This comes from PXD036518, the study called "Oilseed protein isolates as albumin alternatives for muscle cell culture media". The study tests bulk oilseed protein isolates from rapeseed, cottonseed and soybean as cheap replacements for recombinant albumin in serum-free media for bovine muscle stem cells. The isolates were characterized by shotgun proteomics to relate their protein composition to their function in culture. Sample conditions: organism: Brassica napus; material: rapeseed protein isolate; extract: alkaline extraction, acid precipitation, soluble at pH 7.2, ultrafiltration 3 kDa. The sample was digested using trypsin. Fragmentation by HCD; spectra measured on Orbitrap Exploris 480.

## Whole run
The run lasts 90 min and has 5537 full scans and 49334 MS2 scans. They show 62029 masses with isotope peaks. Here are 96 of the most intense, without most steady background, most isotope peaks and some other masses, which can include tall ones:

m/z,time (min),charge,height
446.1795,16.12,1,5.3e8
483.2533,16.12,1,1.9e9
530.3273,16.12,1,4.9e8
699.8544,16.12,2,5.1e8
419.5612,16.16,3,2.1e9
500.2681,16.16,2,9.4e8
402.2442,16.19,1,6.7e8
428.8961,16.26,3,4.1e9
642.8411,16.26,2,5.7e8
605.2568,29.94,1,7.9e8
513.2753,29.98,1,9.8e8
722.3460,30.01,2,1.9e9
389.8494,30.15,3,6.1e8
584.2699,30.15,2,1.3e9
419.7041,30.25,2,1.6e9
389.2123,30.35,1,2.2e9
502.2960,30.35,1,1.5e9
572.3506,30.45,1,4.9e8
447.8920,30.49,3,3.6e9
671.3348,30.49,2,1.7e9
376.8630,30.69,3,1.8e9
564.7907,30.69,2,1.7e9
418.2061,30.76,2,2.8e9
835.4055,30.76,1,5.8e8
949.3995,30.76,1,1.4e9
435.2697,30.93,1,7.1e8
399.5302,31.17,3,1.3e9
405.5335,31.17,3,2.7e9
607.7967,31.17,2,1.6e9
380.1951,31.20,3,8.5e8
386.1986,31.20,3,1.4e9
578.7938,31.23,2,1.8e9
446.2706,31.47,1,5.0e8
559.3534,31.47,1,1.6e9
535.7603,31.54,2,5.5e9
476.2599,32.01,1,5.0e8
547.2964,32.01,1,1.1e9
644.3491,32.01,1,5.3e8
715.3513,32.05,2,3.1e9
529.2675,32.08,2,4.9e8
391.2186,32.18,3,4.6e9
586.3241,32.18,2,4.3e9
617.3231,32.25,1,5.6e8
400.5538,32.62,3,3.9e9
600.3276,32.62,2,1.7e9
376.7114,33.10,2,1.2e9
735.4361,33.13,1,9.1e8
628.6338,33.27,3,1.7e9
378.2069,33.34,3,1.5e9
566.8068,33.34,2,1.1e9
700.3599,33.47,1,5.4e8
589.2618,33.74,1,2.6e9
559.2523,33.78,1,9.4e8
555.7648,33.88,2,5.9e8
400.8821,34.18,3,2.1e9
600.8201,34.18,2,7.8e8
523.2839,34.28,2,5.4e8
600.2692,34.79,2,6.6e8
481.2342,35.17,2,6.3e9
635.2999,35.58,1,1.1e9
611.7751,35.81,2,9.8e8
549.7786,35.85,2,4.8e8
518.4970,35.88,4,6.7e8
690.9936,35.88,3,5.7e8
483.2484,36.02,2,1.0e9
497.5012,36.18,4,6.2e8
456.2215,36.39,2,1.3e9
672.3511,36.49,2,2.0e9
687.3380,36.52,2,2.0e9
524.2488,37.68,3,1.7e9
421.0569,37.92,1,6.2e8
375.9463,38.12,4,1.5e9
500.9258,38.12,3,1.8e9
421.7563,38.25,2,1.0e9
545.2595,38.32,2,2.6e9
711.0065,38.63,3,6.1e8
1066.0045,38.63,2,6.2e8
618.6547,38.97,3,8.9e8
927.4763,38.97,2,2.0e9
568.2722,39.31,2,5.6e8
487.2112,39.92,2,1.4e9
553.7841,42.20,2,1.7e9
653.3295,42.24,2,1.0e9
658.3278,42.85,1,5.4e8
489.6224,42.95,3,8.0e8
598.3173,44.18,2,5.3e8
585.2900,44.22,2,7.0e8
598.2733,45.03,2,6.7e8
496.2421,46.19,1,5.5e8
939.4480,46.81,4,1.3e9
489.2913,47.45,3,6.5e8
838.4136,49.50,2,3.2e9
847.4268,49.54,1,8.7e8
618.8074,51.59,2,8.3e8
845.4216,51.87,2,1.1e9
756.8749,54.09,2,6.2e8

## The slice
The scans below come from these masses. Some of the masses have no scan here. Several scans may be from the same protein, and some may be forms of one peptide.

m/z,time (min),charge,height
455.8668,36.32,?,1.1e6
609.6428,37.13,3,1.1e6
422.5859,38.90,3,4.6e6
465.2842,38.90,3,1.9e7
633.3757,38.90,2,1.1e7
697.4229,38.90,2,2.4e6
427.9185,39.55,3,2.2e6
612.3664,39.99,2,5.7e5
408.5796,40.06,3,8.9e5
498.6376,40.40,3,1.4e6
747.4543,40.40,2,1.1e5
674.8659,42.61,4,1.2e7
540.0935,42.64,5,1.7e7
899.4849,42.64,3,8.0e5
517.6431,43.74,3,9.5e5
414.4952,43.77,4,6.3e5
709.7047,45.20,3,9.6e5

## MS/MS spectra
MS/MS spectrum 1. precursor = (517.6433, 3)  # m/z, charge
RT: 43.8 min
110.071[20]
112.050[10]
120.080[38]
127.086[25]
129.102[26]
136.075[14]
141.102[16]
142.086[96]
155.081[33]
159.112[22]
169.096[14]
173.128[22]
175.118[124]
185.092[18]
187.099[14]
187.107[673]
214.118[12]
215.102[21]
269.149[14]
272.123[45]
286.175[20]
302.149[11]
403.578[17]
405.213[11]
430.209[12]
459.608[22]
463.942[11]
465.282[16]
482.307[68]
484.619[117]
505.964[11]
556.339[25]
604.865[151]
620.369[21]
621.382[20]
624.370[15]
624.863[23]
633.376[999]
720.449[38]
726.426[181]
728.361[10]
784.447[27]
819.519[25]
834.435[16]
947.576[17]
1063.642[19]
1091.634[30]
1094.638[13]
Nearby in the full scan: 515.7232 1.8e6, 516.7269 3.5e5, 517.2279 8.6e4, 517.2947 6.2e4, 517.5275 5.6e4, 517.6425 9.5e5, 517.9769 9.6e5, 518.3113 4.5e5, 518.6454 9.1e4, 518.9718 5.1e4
Peak annotations: {"175.118": "y1", "482.307": "y4", "556.339": "y9^2", "604.865": "y10^2", "403.578": "y10^3", "633.376": "y11^2", "726.426": "y12^2", "484.619": "y12^3", "286.175": "b2", "465.282": "y4-17", "621.382": "y5-17", "720.449": "y6-17", "819.519": "y7-17", "947.576": "y8-17", "1094.638": "y9-17", "624.863": "y11-17^2", "269.149": "b2-17", "127.086": "int. GP-28", "155.081": "int. GP", "302.149": "int. GPF", "430.209": "int. GPFQ", "120.080": "immonium F"}
Top hit: VK(cm)GPFQVVRPPLR
Confidence in the match: 0.75
Could also be: none of these (prob. 0.25)
From: Cruciferin CRU1 (CRU1, P33525), if the peptide is right

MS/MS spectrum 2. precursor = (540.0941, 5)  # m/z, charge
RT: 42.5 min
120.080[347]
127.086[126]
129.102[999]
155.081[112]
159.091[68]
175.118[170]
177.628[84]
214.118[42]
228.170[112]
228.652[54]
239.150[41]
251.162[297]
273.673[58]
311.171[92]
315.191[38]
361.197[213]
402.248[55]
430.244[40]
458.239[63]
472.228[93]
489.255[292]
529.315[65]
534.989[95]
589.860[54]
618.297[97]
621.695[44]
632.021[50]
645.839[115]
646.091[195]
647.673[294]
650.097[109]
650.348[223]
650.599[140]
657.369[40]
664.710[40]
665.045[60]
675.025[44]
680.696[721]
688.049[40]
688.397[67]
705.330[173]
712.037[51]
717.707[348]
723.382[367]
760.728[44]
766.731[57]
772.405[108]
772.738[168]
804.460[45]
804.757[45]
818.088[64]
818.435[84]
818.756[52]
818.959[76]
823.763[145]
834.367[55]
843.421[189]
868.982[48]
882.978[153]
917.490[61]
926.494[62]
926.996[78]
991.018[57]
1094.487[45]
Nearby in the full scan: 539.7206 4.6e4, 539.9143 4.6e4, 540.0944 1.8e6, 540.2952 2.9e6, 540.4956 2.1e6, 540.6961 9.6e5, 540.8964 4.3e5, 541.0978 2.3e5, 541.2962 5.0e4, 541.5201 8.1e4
Peak annotations: {"175.118": "y1", "361.197": "y2", "489.255": "y3", "618.297": "y4", "705.330": "y5", "834.367": "y6", "1094.487": "y8", "843.421": "y13^2", "647.673": "y15^3", "680.696": "y16^3", "723.382": "y17^3", "772.405": "y18^3", "804.757": "y19^3", "823.763": "y20^3", "228.170": "b2", "529.315": "b5", "657.369": "b6", "534.989": "b14^3", "621.695": "b16^3", "664.710": "b17^3", "472.228": "y3-17", "127.086": "int. GP-28", "155.081": "int. GP", "430.244": "int. KGPF", "120.080": "immonium F", "159.091": "immonium W", "665.045": "b17^3 13C", "772.738": "y18^3 13C"}
Top hit: VKGPFQVVRPPLRQPYESEQWR
Confidence in the match: 0.99
From: Cruciferin CRU1 (CRU1, P33525)

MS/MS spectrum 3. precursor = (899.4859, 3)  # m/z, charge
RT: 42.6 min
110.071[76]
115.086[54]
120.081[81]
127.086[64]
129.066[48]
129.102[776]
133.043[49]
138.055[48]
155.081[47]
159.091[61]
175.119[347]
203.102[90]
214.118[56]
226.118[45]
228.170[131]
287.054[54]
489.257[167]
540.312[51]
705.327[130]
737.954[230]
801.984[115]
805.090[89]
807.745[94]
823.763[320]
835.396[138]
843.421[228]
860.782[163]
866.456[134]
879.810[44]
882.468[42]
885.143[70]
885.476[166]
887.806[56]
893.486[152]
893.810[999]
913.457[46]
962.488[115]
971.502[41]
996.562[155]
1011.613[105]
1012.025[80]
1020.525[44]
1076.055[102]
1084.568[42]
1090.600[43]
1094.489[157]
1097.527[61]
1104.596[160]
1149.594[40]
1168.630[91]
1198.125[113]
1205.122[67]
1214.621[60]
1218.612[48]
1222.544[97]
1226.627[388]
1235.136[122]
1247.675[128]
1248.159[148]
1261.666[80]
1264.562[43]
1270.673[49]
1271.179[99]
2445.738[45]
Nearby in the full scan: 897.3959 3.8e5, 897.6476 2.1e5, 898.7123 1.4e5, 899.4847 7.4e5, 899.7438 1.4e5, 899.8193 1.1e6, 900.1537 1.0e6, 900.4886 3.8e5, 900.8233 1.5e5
Same neutral mass as scan 2, at another charge and at about the same time. The peaks in common include scan 2's b2, y1, y3, y5, y8, y13^2 and y20^3.
Peak annotations: {"175.119": "y1", "489.257": "y3", "705.327": "y5", "1094.489": "y8", "1222.544": "y9", "843.421": "y13^2", "1084.568": "y17^2", "1235.136": "y20^2", "823.763": "y20^3", "866.456": "y21^3", "228.170": "b2", "1011.613": "b9", "737.954": "b13^2", "801.984": "b14^2", "996.562": "b17^2", "1104.596": "b19^2", "1168.630": "b20^2", "1261.666": "b21^2", "962.488": "y15-17^2", "1012.025": "y16-17^2", "1076.055": "y17-17^2", "1149.594": "y18-17^2", "1198.125": "y19-17^2", "1226.627": "y20-17^2", "893.486": "precursor-18^3", "893.810": "precursor-17^3", "127.086": "int. GP-28", "155.081": "int. GP", "226.118": "int. QP", "120.081": "immonium F", "159.091": "immonium W"}
Top hit: VKGPFQVVRPPLRQPYESEQWR
Confidence in the match: 0.90
From: Cruciferin CRU1 (CRU1, P33525)

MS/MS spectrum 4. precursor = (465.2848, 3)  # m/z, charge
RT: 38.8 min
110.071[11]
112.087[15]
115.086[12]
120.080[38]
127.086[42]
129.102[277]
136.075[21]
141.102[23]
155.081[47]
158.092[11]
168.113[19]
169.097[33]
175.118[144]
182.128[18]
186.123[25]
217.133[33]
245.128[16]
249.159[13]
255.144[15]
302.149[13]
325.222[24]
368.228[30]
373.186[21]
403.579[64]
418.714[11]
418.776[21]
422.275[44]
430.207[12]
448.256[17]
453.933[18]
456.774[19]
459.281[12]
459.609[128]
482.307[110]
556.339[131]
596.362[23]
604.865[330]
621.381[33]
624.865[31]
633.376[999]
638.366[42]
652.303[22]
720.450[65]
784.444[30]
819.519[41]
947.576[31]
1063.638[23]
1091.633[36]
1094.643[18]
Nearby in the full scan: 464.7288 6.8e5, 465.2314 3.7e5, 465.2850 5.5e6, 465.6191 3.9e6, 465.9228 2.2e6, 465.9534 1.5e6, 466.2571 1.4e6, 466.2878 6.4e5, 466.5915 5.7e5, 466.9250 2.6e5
Peak annotations: {"175.118": "y1", "482.307": "y4", "418.776": "y7^2", "556.339": "y9^2", "604.865": "y10^2", "403.579": "y10^3", "633.376": "y11^2", "186.123": "b2", "456.774": "b8^2", "158.092": "y1-17", "368.228": "y3-17", "621.381": "y5-17", "720.450": "y6-17", "819.519": "y7-17", "947.576": "y8-17", "1094.643": "y9-17", "624.865": "y11-17^2", "168.113": "b2-18", "169.097": "b2-17", "448.256": "b8-17^2", "459.281": "precursor-18^3", "459.609": "precursor-17^3", "127.086": "int. GP-28", "155.081": "int. GP", "217.133": "int. PF-28", "245.128": "int. PF", "302.149": "int. GPF", "373.186": "int. PFQ", "430.207": "int. GPFQ", "112.087": "immonium R-17", "120.080": "immonium F"}
Top hit: KGPFQVVRPPLR
Confidence in the match: 0.99
From: Cruciferin CRU1 (CRU1, P33525)

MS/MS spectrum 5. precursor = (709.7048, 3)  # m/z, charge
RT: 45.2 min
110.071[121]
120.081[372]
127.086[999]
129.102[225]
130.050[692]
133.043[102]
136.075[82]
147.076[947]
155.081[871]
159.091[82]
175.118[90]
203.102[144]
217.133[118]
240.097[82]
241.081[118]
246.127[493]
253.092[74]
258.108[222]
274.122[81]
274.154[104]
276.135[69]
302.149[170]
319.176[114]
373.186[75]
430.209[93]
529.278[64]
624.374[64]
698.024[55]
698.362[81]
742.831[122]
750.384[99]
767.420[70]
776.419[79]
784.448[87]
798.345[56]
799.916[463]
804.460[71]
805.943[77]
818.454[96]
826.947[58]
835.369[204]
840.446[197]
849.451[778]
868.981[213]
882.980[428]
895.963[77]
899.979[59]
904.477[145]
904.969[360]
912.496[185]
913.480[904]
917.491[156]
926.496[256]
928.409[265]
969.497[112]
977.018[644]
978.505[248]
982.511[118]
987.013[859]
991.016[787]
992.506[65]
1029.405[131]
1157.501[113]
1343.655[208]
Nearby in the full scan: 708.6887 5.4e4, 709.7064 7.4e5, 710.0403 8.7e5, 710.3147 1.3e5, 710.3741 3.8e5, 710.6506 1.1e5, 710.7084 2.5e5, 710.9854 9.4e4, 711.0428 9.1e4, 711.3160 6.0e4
Peak annotations: {"147.076": "y1", "1343.655": "y11", "750.384": "y12^2", "799.916": "y13^2", "849.451": "y14^2", "913.480": "y15^2", "987.013": "y16^2", "155.081": "b2", "302.149": "b3", "430.209": "b4", "529.278": "b5", "784.448": "b7", "624.374": "b11^2", "818.454": "b14^2", "882.980": "b15^2", "926.496": "b16^2", "991.016": "b17^2", "130.050": "y1-17", "258.108": "y2-18", "840.446": "y14-18^2", "904.477": "y15-18^2", "904.969": "y15-17^2", "978.505": "y16-17^2", "767.420": "b7-17", "917.491": "b16-18^2", "982.511": "b17-17^2", "127.086": "a2", "274.154": "a3", "276.135": "int. FQ", "373.186": "int. PFQ", "120.081": "immonium F", "136.075": "immonium Y"}
Top hit: GPFQVVRPPLRQPYESEQ
Confidence in the match: 0.99
From: Cruciferin CRU1 (CRU1, P33525)

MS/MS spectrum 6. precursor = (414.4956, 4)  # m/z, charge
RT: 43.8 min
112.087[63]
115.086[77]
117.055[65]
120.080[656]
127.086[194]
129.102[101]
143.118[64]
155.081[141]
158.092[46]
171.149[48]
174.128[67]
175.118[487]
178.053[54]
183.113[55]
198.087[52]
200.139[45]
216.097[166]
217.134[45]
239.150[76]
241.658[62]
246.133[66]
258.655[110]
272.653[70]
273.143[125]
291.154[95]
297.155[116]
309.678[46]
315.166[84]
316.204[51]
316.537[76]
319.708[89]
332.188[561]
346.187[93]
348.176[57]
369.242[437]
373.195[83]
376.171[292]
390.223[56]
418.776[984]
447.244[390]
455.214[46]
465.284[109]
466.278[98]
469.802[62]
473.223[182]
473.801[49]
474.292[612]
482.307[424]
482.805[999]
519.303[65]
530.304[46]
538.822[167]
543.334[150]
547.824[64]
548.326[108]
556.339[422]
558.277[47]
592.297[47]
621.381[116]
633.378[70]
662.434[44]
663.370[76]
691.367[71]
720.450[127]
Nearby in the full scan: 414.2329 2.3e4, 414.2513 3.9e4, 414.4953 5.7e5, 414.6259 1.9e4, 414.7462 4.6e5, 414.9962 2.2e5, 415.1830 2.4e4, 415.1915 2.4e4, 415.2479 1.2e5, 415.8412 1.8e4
Against scan 4, this peptide measures about 261.12 Da heavier. Recurring here: that scan's y1, y4, y7^2, y9^2 and y11^2. Moved by the same mass: that scan's b2 to 447.244 (b3 here).
Peak annotations: {"175.118": "y1", "482.307": "y4", "241.658": "y4^2", "319.708": "y5^2", "369.242": "y6^2", "418.776": "y7^2", "482.805": "y8^2", "556.339": "y9^2", "633.378": "y11^2", "519.303": "y12^3", "390.223": "b2", "447.244": "b3", "272.653": "b4^2", "691.367": "b5", "346.187": "b5^2", "158.092": "y1-17", "465.284": "y4-17", "621.381": "y5-17", "720.450": "y6-17", "474.292": "y8-17^2", "547.824": "y9-17^2", "373.195": "b2-17", "663.370": "a5", "127.086": "int. GP-28", "155.081": "int. GP", "348.176": "int. K(hex)G", "592.297": "int. K(hex)GPF", "112.087": "immonium R-17", "120.080": "immonium F"}
Top hit: VK(hex)GPFQVVRPPLR
Confidence in the match: 0.80
Could also be: none of these (prob. 0.20)
From: Cruciferin CRU1 (CRU1, P33525), if the peptide is right

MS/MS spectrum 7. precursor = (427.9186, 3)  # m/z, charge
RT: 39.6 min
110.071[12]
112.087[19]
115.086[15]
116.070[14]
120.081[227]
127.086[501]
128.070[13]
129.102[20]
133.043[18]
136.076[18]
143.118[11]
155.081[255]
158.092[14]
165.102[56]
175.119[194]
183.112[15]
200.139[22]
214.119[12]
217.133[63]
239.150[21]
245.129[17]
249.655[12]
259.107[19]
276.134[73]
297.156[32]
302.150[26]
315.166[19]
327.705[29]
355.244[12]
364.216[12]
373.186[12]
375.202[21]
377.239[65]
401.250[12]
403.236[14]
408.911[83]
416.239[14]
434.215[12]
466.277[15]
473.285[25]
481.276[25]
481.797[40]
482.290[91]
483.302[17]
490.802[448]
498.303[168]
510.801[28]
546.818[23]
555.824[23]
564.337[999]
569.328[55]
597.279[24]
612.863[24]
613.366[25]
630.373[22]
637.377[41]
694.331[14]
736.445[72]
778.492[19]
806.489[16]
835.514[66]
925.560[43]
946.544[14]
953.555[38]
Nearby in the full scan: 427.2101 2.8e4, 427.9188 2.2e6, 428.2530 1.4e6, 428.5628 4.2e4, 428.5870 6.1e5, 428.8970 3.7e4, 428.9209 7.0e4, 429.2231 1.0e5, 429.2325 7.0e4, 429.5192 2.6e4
Against scan 5, the neutral mass is about 845.36 Da lighter. Recurring here: that scan's b2 and b3. Moved by the same mass, divided by the ion's charge: that scan's y11 to 498.303 (y4 here), y12^2 to 327.705 (y5^2 here), y13^2 to 377.239 (y6^2 here), y15^2 to 490.802 (y8^2 here), y16^2 to 564.337 (y9^2 here).
Peak annotations: {"175.119": "y1", "401.250": "y3", "498.303": "y4", "249.655": "y4^2", "327.705": "y5^2", "377.239": "y6^2", "490.802": "y8^2", "564.337": "y9^2", "612.863": "y10^2", "408.911": "y10^3", "155.081": "b2", "302.150": "b3", "158.092": "y1-17", "481.276": "y4-17", "637.377": "y5-17", "736.445": "y6-17", "835.514": "y7-17", "482.290": "y8-17^2", "555.824": "y9-17^2", "127.086": "a2", "217.133": "int. PF-28", "245.129": "int. PF", "276.134": "int. FQ", "355.244": "int. VVR", "373.186": "int. PFQ", "375.202": "int. FQV", "466.277": "int. VRPP(ox)", "483.302": "int. QVVR", "112.087": "immonium R-17", "120.081": "immonium F", "613.366": "y10^2 13C"}
Top hit: GPFQVVRPP(ox)LR
Confidence in the match: 0.70
Could also be: none of these (prob. 0.30)
From: Cruciferin CRU1 (CRU1, P33525), if the peptide is right

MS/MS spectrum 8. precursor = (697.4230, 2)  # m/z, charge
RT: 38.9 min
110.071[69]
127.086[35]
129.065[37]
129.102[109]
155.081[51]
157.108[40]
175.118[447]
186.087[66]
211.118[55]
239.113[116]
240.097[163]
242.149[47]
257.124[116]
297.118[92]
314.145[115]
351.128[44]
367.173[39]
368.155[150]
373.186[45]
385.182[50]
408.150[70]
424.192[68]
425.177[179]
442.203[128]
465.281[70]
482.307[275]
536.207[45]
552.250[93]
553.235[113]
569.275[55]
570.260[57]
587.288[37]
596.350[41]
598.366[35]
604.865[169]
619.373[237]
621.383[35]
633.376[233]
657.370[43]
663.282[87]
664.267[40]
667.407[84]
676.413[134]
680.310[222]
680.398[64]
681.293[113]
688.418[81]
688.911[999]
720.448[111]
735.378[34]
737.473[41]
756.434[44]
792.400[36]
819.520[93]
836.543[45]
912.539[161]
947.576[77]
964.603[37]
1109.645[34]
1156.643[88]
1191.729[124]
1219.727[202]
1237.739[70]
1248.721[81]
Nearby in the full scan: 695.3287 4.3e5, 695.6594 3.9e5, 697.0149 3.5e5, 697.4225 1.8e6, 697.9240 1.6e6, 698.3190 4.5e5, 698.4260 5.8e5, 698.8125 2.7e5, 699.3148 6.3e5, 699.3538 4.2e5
Same neutral mass as scan 4, at another charge and at about the same time. Shared peaks include that scan's y1, y4, y10^2 and y11^2.
Peak annotations: {"175.118": "y1", "482.307": "y4", "737.473": "y6", "836.543": "y7", "964.603": "y8", "604.865": "y10^2", "633.376": "y11^2", "657.370": "b6", "756.434": "b7", "912.539": "b8", "1219.727": "b11", "157.108": "y1-18", "465.281": "y4-17", "621.383": "y5-17", "720.448": "y6-17", "819.520": "y7-17", "947.576": "y8-17", "596.350": "y10-17^2", "1248.721": "y11-17", "1191.729": "a11", "688.418": "precursor-18^2", "688.911": "precursor-17^2", "127.086": "int. GP-28", "155.081": "int. GP", "373.186": "int. PFQ"}
Top hit: KGPFQVVRPPLR
Confidence in the match: 0.99
From: Cruciferin CRU1 (CRU1, P33525)

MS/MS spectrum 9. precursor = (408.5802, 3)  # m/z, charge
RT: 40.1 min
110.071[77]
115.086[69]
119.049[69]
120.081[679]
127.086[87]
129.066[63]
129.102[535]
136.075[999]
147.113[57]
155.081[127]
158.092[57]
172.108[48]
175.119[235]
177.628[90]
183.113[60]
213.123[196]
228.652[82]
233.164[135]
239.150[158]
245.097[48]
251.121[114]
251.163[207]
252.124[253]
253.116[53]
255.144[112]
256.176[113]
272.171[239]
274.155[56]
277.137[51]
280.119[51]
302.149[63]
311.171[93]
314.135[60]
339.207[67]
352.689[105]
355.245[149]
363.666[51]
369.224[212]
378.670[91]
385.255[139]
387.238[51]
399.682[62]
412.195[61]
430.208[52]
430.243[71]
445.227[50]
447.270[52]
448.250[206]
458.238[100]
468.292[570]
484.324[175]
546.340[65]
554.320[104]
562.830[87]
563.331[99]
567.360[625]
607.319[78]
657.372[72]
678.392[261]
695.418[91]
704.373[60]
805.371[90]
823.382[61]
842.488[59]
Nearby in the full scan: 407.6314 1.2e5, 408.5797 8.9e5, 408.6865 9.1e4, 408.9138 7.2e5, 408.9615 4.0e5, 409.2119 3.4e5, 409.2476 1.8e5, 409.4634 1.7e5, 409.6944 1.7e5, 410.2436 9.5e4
Peak annotations: {"213.123": "y2", "369.224": "y3", "468.292": "y4", "567.360": "y5", "695.418": "y6", "842.488": "y7", "562.830": "y10^2", "657.372": "b6", "678.392": "y6-17", "554.320": "y10-17^2", "183.113": "b4-17^2", "302.149": "int. GPF", "355.245": "int. VVR", "430.208": "int. GPFQ", "430.243": "int. KGPF", "120.081": "immonium F", "563.331": "y10^2 13C"}
Top hit: VKGPFQVVRPP
Confidence in the match: 0.99
From: Cruciferin CRU1 (CRU1, P33525)

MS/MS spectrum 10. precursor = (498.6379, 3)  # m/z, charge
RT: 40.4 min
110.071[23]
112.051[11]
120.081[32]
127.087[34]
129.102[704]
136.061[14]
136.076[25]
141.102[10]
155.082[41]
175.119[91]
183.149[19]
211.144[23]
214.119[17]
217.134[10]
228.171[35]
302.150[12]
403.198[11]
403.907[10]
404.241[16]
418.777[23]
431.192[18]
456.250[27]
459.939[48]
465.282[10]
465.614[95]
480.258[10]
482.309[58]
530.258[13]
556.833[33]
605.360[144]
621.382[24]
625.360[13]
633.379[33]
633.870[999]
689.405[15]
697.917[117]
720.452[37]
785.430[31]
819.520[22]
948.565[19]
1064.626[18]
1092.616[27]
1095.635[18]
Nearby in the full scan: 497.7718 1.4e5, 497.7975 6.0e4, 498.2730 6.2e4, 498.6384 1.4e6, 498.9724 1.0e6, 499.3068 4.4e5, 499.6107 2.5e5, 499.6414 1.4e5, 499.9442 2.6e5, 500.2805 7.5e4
Against scan 4, the neutral mass is about 100.06 Da heavier. The peaks in common include that scan's y1, y4 and y7^2.
Peak annotations: {"175.119": "y1", "482.309": "y4", "418.777": "y7^2", "556.833": "y9^2", "605.360": "y10^2", "403.907": "y10^3", "633.870": "y11^2", "697.917": "y12^2", "465.614": "y12^3", "228.171": "b2", "465.282": "y4-17", "621.382": "y5-17", "720.452": "y6-17", "819.520": "y7-17", "948.565": "y8-17", "1095.635": "y9-17", "625.360": "y11-17^2", "689.405": "y12-17^2", "211.144": "b2-17", "1092.616": "b10-17", "127.087": "int. GP-28", "155.082": "int. GP", "302.150": "int. GPF", "431.192": "int. GPFQ(deam)", "120.081": "immonium F"}
Top hit: VKGPFQ(deam)VVRPPLR
Confidence in the match: 0.99
From: Cruciferin CRU1 (CRU1, P33525)

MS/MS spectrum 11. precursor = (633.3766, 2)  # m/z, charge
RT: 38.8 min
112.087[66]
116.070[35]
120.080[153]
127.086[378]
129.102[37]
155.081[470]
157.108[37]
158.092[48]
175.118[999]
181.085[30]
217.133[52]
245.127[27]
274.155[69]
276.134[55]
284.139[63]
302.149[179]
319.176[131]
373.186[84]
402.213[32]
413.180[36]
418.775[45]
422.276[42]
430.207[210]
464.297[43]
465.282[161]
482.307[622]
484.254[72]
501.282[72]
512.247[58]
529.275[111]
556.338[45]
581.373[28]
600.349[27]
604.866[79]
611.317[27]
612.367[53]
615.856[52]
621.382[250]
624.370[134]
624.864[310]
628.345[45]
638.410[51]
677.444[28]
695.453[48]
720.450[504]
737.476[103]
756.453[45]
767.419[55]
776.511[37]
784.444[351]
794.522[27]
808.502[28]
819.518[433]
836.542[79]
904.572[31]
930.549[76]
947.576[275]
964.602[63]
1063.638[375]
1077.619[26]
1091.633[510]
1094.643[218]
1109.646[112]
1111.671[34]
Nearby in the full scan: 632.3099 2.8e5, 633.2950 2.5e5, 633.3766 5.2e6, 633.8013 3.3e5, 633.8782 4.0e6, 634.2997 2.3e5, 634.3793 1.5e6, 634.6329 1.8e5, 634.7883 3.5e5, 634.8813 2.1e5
Against scan 8, the neutral mass is about 128.09 Da lighter. The peaks in common include that scan's y1, y4, y6, y7, y8 and y10^2. Moved by the same mass: that scan's b6 to 529.275 (b5 here), b7 to 628.345 (b6 here), b8 to 784.444 (b7 here), b11 to 1091.633 (b10 here).
Peak annotations: {"175.118": "y1", "482.307": "y4", "638.410": "y5", "737.476": "y6", "836.542": "y7", "418.775": "y7^2", "964.602": "y8", "1111.671": "y9", "556.338": "y9^2", "604.866": "y10^2", "155.081": "b2", "302.149": "b3", "430.207": "b4", "529.275": "b5", "628.345": "b6", "784.444": "b7", "1091.633": "b10", "157.108": "y1-18", "158.092": "y1-17", "464.297": "y4-18", "465.282": "y4-17", "621.382": "y5-17", "720.450": "y6-17", "819.518": "y7-17", "947.576": "y8-17", "1094.643": "y9-17", "284.139": "b3-18", "413.180": "b4-17", "512.247": "b5-17", "611.317": "b6-17", "767.419": "b7-17", "127.086": "a2", "274.155": "a3", "402.213": "a4", "501.282": "a5", "600.349": "a6", "756.453": "a7", "1063.638": "a10", "624.370": "precursor-18^2", "624.864": "precursor-17^2", "217.133": "int. PF-28", "245.127": "int. PF", "276.134": "int. FQ", "373.186": "int. PFQ", "112.087": "immonium R-17", "120.080": "immonium F"}
Top hit: GPFQVVRPPLR
Confidence in the match: 0.99
From: Cruciferin CRU1 (CRU1, P33525)

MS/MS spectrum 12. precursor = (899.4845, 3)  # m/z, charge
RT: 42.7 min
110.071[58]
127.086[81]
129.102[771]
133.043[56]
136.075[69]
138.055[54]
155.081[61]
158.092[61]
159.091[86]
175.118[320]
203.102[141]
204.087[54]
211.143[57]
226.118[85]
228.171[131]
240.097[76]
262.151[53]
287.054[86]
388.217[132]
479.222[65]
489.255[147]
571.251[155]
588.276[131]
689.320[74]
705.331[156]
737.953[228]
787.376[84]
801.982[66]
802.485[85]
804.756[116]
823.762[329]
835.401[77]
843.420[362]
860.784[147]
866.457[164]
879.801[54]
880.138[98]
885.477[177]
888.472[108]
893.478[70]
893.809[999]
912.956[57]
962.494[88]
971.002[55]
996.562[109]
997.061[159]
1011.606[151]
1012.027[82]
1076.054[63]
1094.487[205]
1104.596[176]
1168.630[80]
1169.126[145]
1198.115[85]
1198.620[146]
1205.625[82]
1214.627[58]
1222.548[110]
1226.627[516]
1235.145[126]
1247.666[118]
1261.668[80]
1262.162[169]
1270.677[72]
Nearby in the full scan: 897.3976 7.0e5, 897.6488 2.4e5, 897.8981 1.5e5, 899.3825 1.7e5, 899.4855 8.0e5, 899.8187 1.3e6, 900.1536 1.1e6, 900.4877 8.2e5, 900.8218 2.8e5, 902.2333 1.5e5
The same neutral mass as scan 2, in a different charge state and at about the same time. The peaks in common include that scan's b2, y1, y3, y5, y8, y13^2, y19^3 and y20^3.
Peak annotations: {"175.118": "y1", "489.255": "y3", "705.331": "y5", "1094.487": "y8", "1222.548": "y9", "843.420": "y13^2", "971.002": "y15^2", "804.756": "y19^3", "1235.145": "y20^2", "823.762": "y20^3", "866.457": "y21^3", "228.171": "b2", "1011.606": "b9", "737.953": "b13^2", "801.982": "b14^2", "996.562": "b17^2", "1104.596": "b19^2", "1168.630": "b20^2", "1261.668": "b21^2", "158.092": "y1-17", "912.956": "y14-17^2", "962.494": "y15-17^2", "1012.027": "y16-17^2", "1076.054": "y17-17^2", "1198.115": "y19-17^2", "1226.627": "y20-17^2", "211.143": "b2-17", "893.478": "precursor-18^3", "893.809": "precursor-17^3", "127.086": "int. GP-28", "155.081": "int. GP", "226.118": "int. QP", "136.075": "immonium Y", "159.091": "immonium W", "802.485": "b14^2 13C", "997.061": "b17^2 13C", "1169.126": "b20^2 13C", "1198.620": "y19-17^2 13C", "1262.162": "b21^2 13C"}
Top hit: VKGPFQVVRPPLRQPYESEQWR
Confidence in the match: 0.90
From: Cruciferin CRU1 (CRU1, P33525)

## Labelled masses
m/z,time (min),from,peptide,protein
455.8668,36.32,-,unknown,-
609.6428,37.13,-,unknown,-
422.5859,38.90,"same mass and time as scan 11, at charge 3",GPFQVVRPPLR,CRU1
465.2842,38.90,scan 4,KGPFQVVRPPLR,CRU1
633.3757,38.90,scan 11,GPFQVVRPPLR,CRU1
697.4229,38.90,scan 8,KGPFQVVRPPLR,CRU1
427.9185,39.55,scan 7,GPFQVVRPP(ox)LR (uncertain),"CRU1, if the peptide is right"
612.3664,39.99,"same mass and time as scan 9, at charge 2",VKGPFQVVRPP,CRU1
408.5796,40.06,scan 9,VKGPFQVVRPP,CRU1
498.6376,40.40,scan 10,VKGPFQ(deam)VVRPPLR,CRU1
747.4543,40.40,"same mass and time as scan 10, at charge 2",VKGPFQ(deam)VVRPPLR,CRU1
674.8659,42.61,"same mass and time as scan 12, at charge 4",VKGPFQVVRPPLRQPYESEQWR,CRU1
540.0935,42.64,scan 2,VKGPFQVVRPPLRQPYESEQWR,CRU1
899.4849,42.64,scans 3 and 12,VKGPFQVVRPPLRQPYESEQWR,CRU1
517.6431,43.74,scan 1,VK(cm)GPFQVVRPPLR (uncertain),"CRU1, if the peptide is right"
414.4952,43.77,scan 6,VK(hex)GPFQVVRPPLR (uncertain),"CRU1, if the peptide is right"
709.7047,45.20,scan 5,GPFQVVRPPLRQPYESEQ,CRU1

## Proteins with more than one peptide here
- Scans 2, 3, 4, 5, 8, 9, 10, 11 and 12: 6 peptides of Cruciferin CRU1 (CRU1, P33525). These scans cover residues 286-307 of its 509 residues. Scans 1, 6 and 7 may belong here too.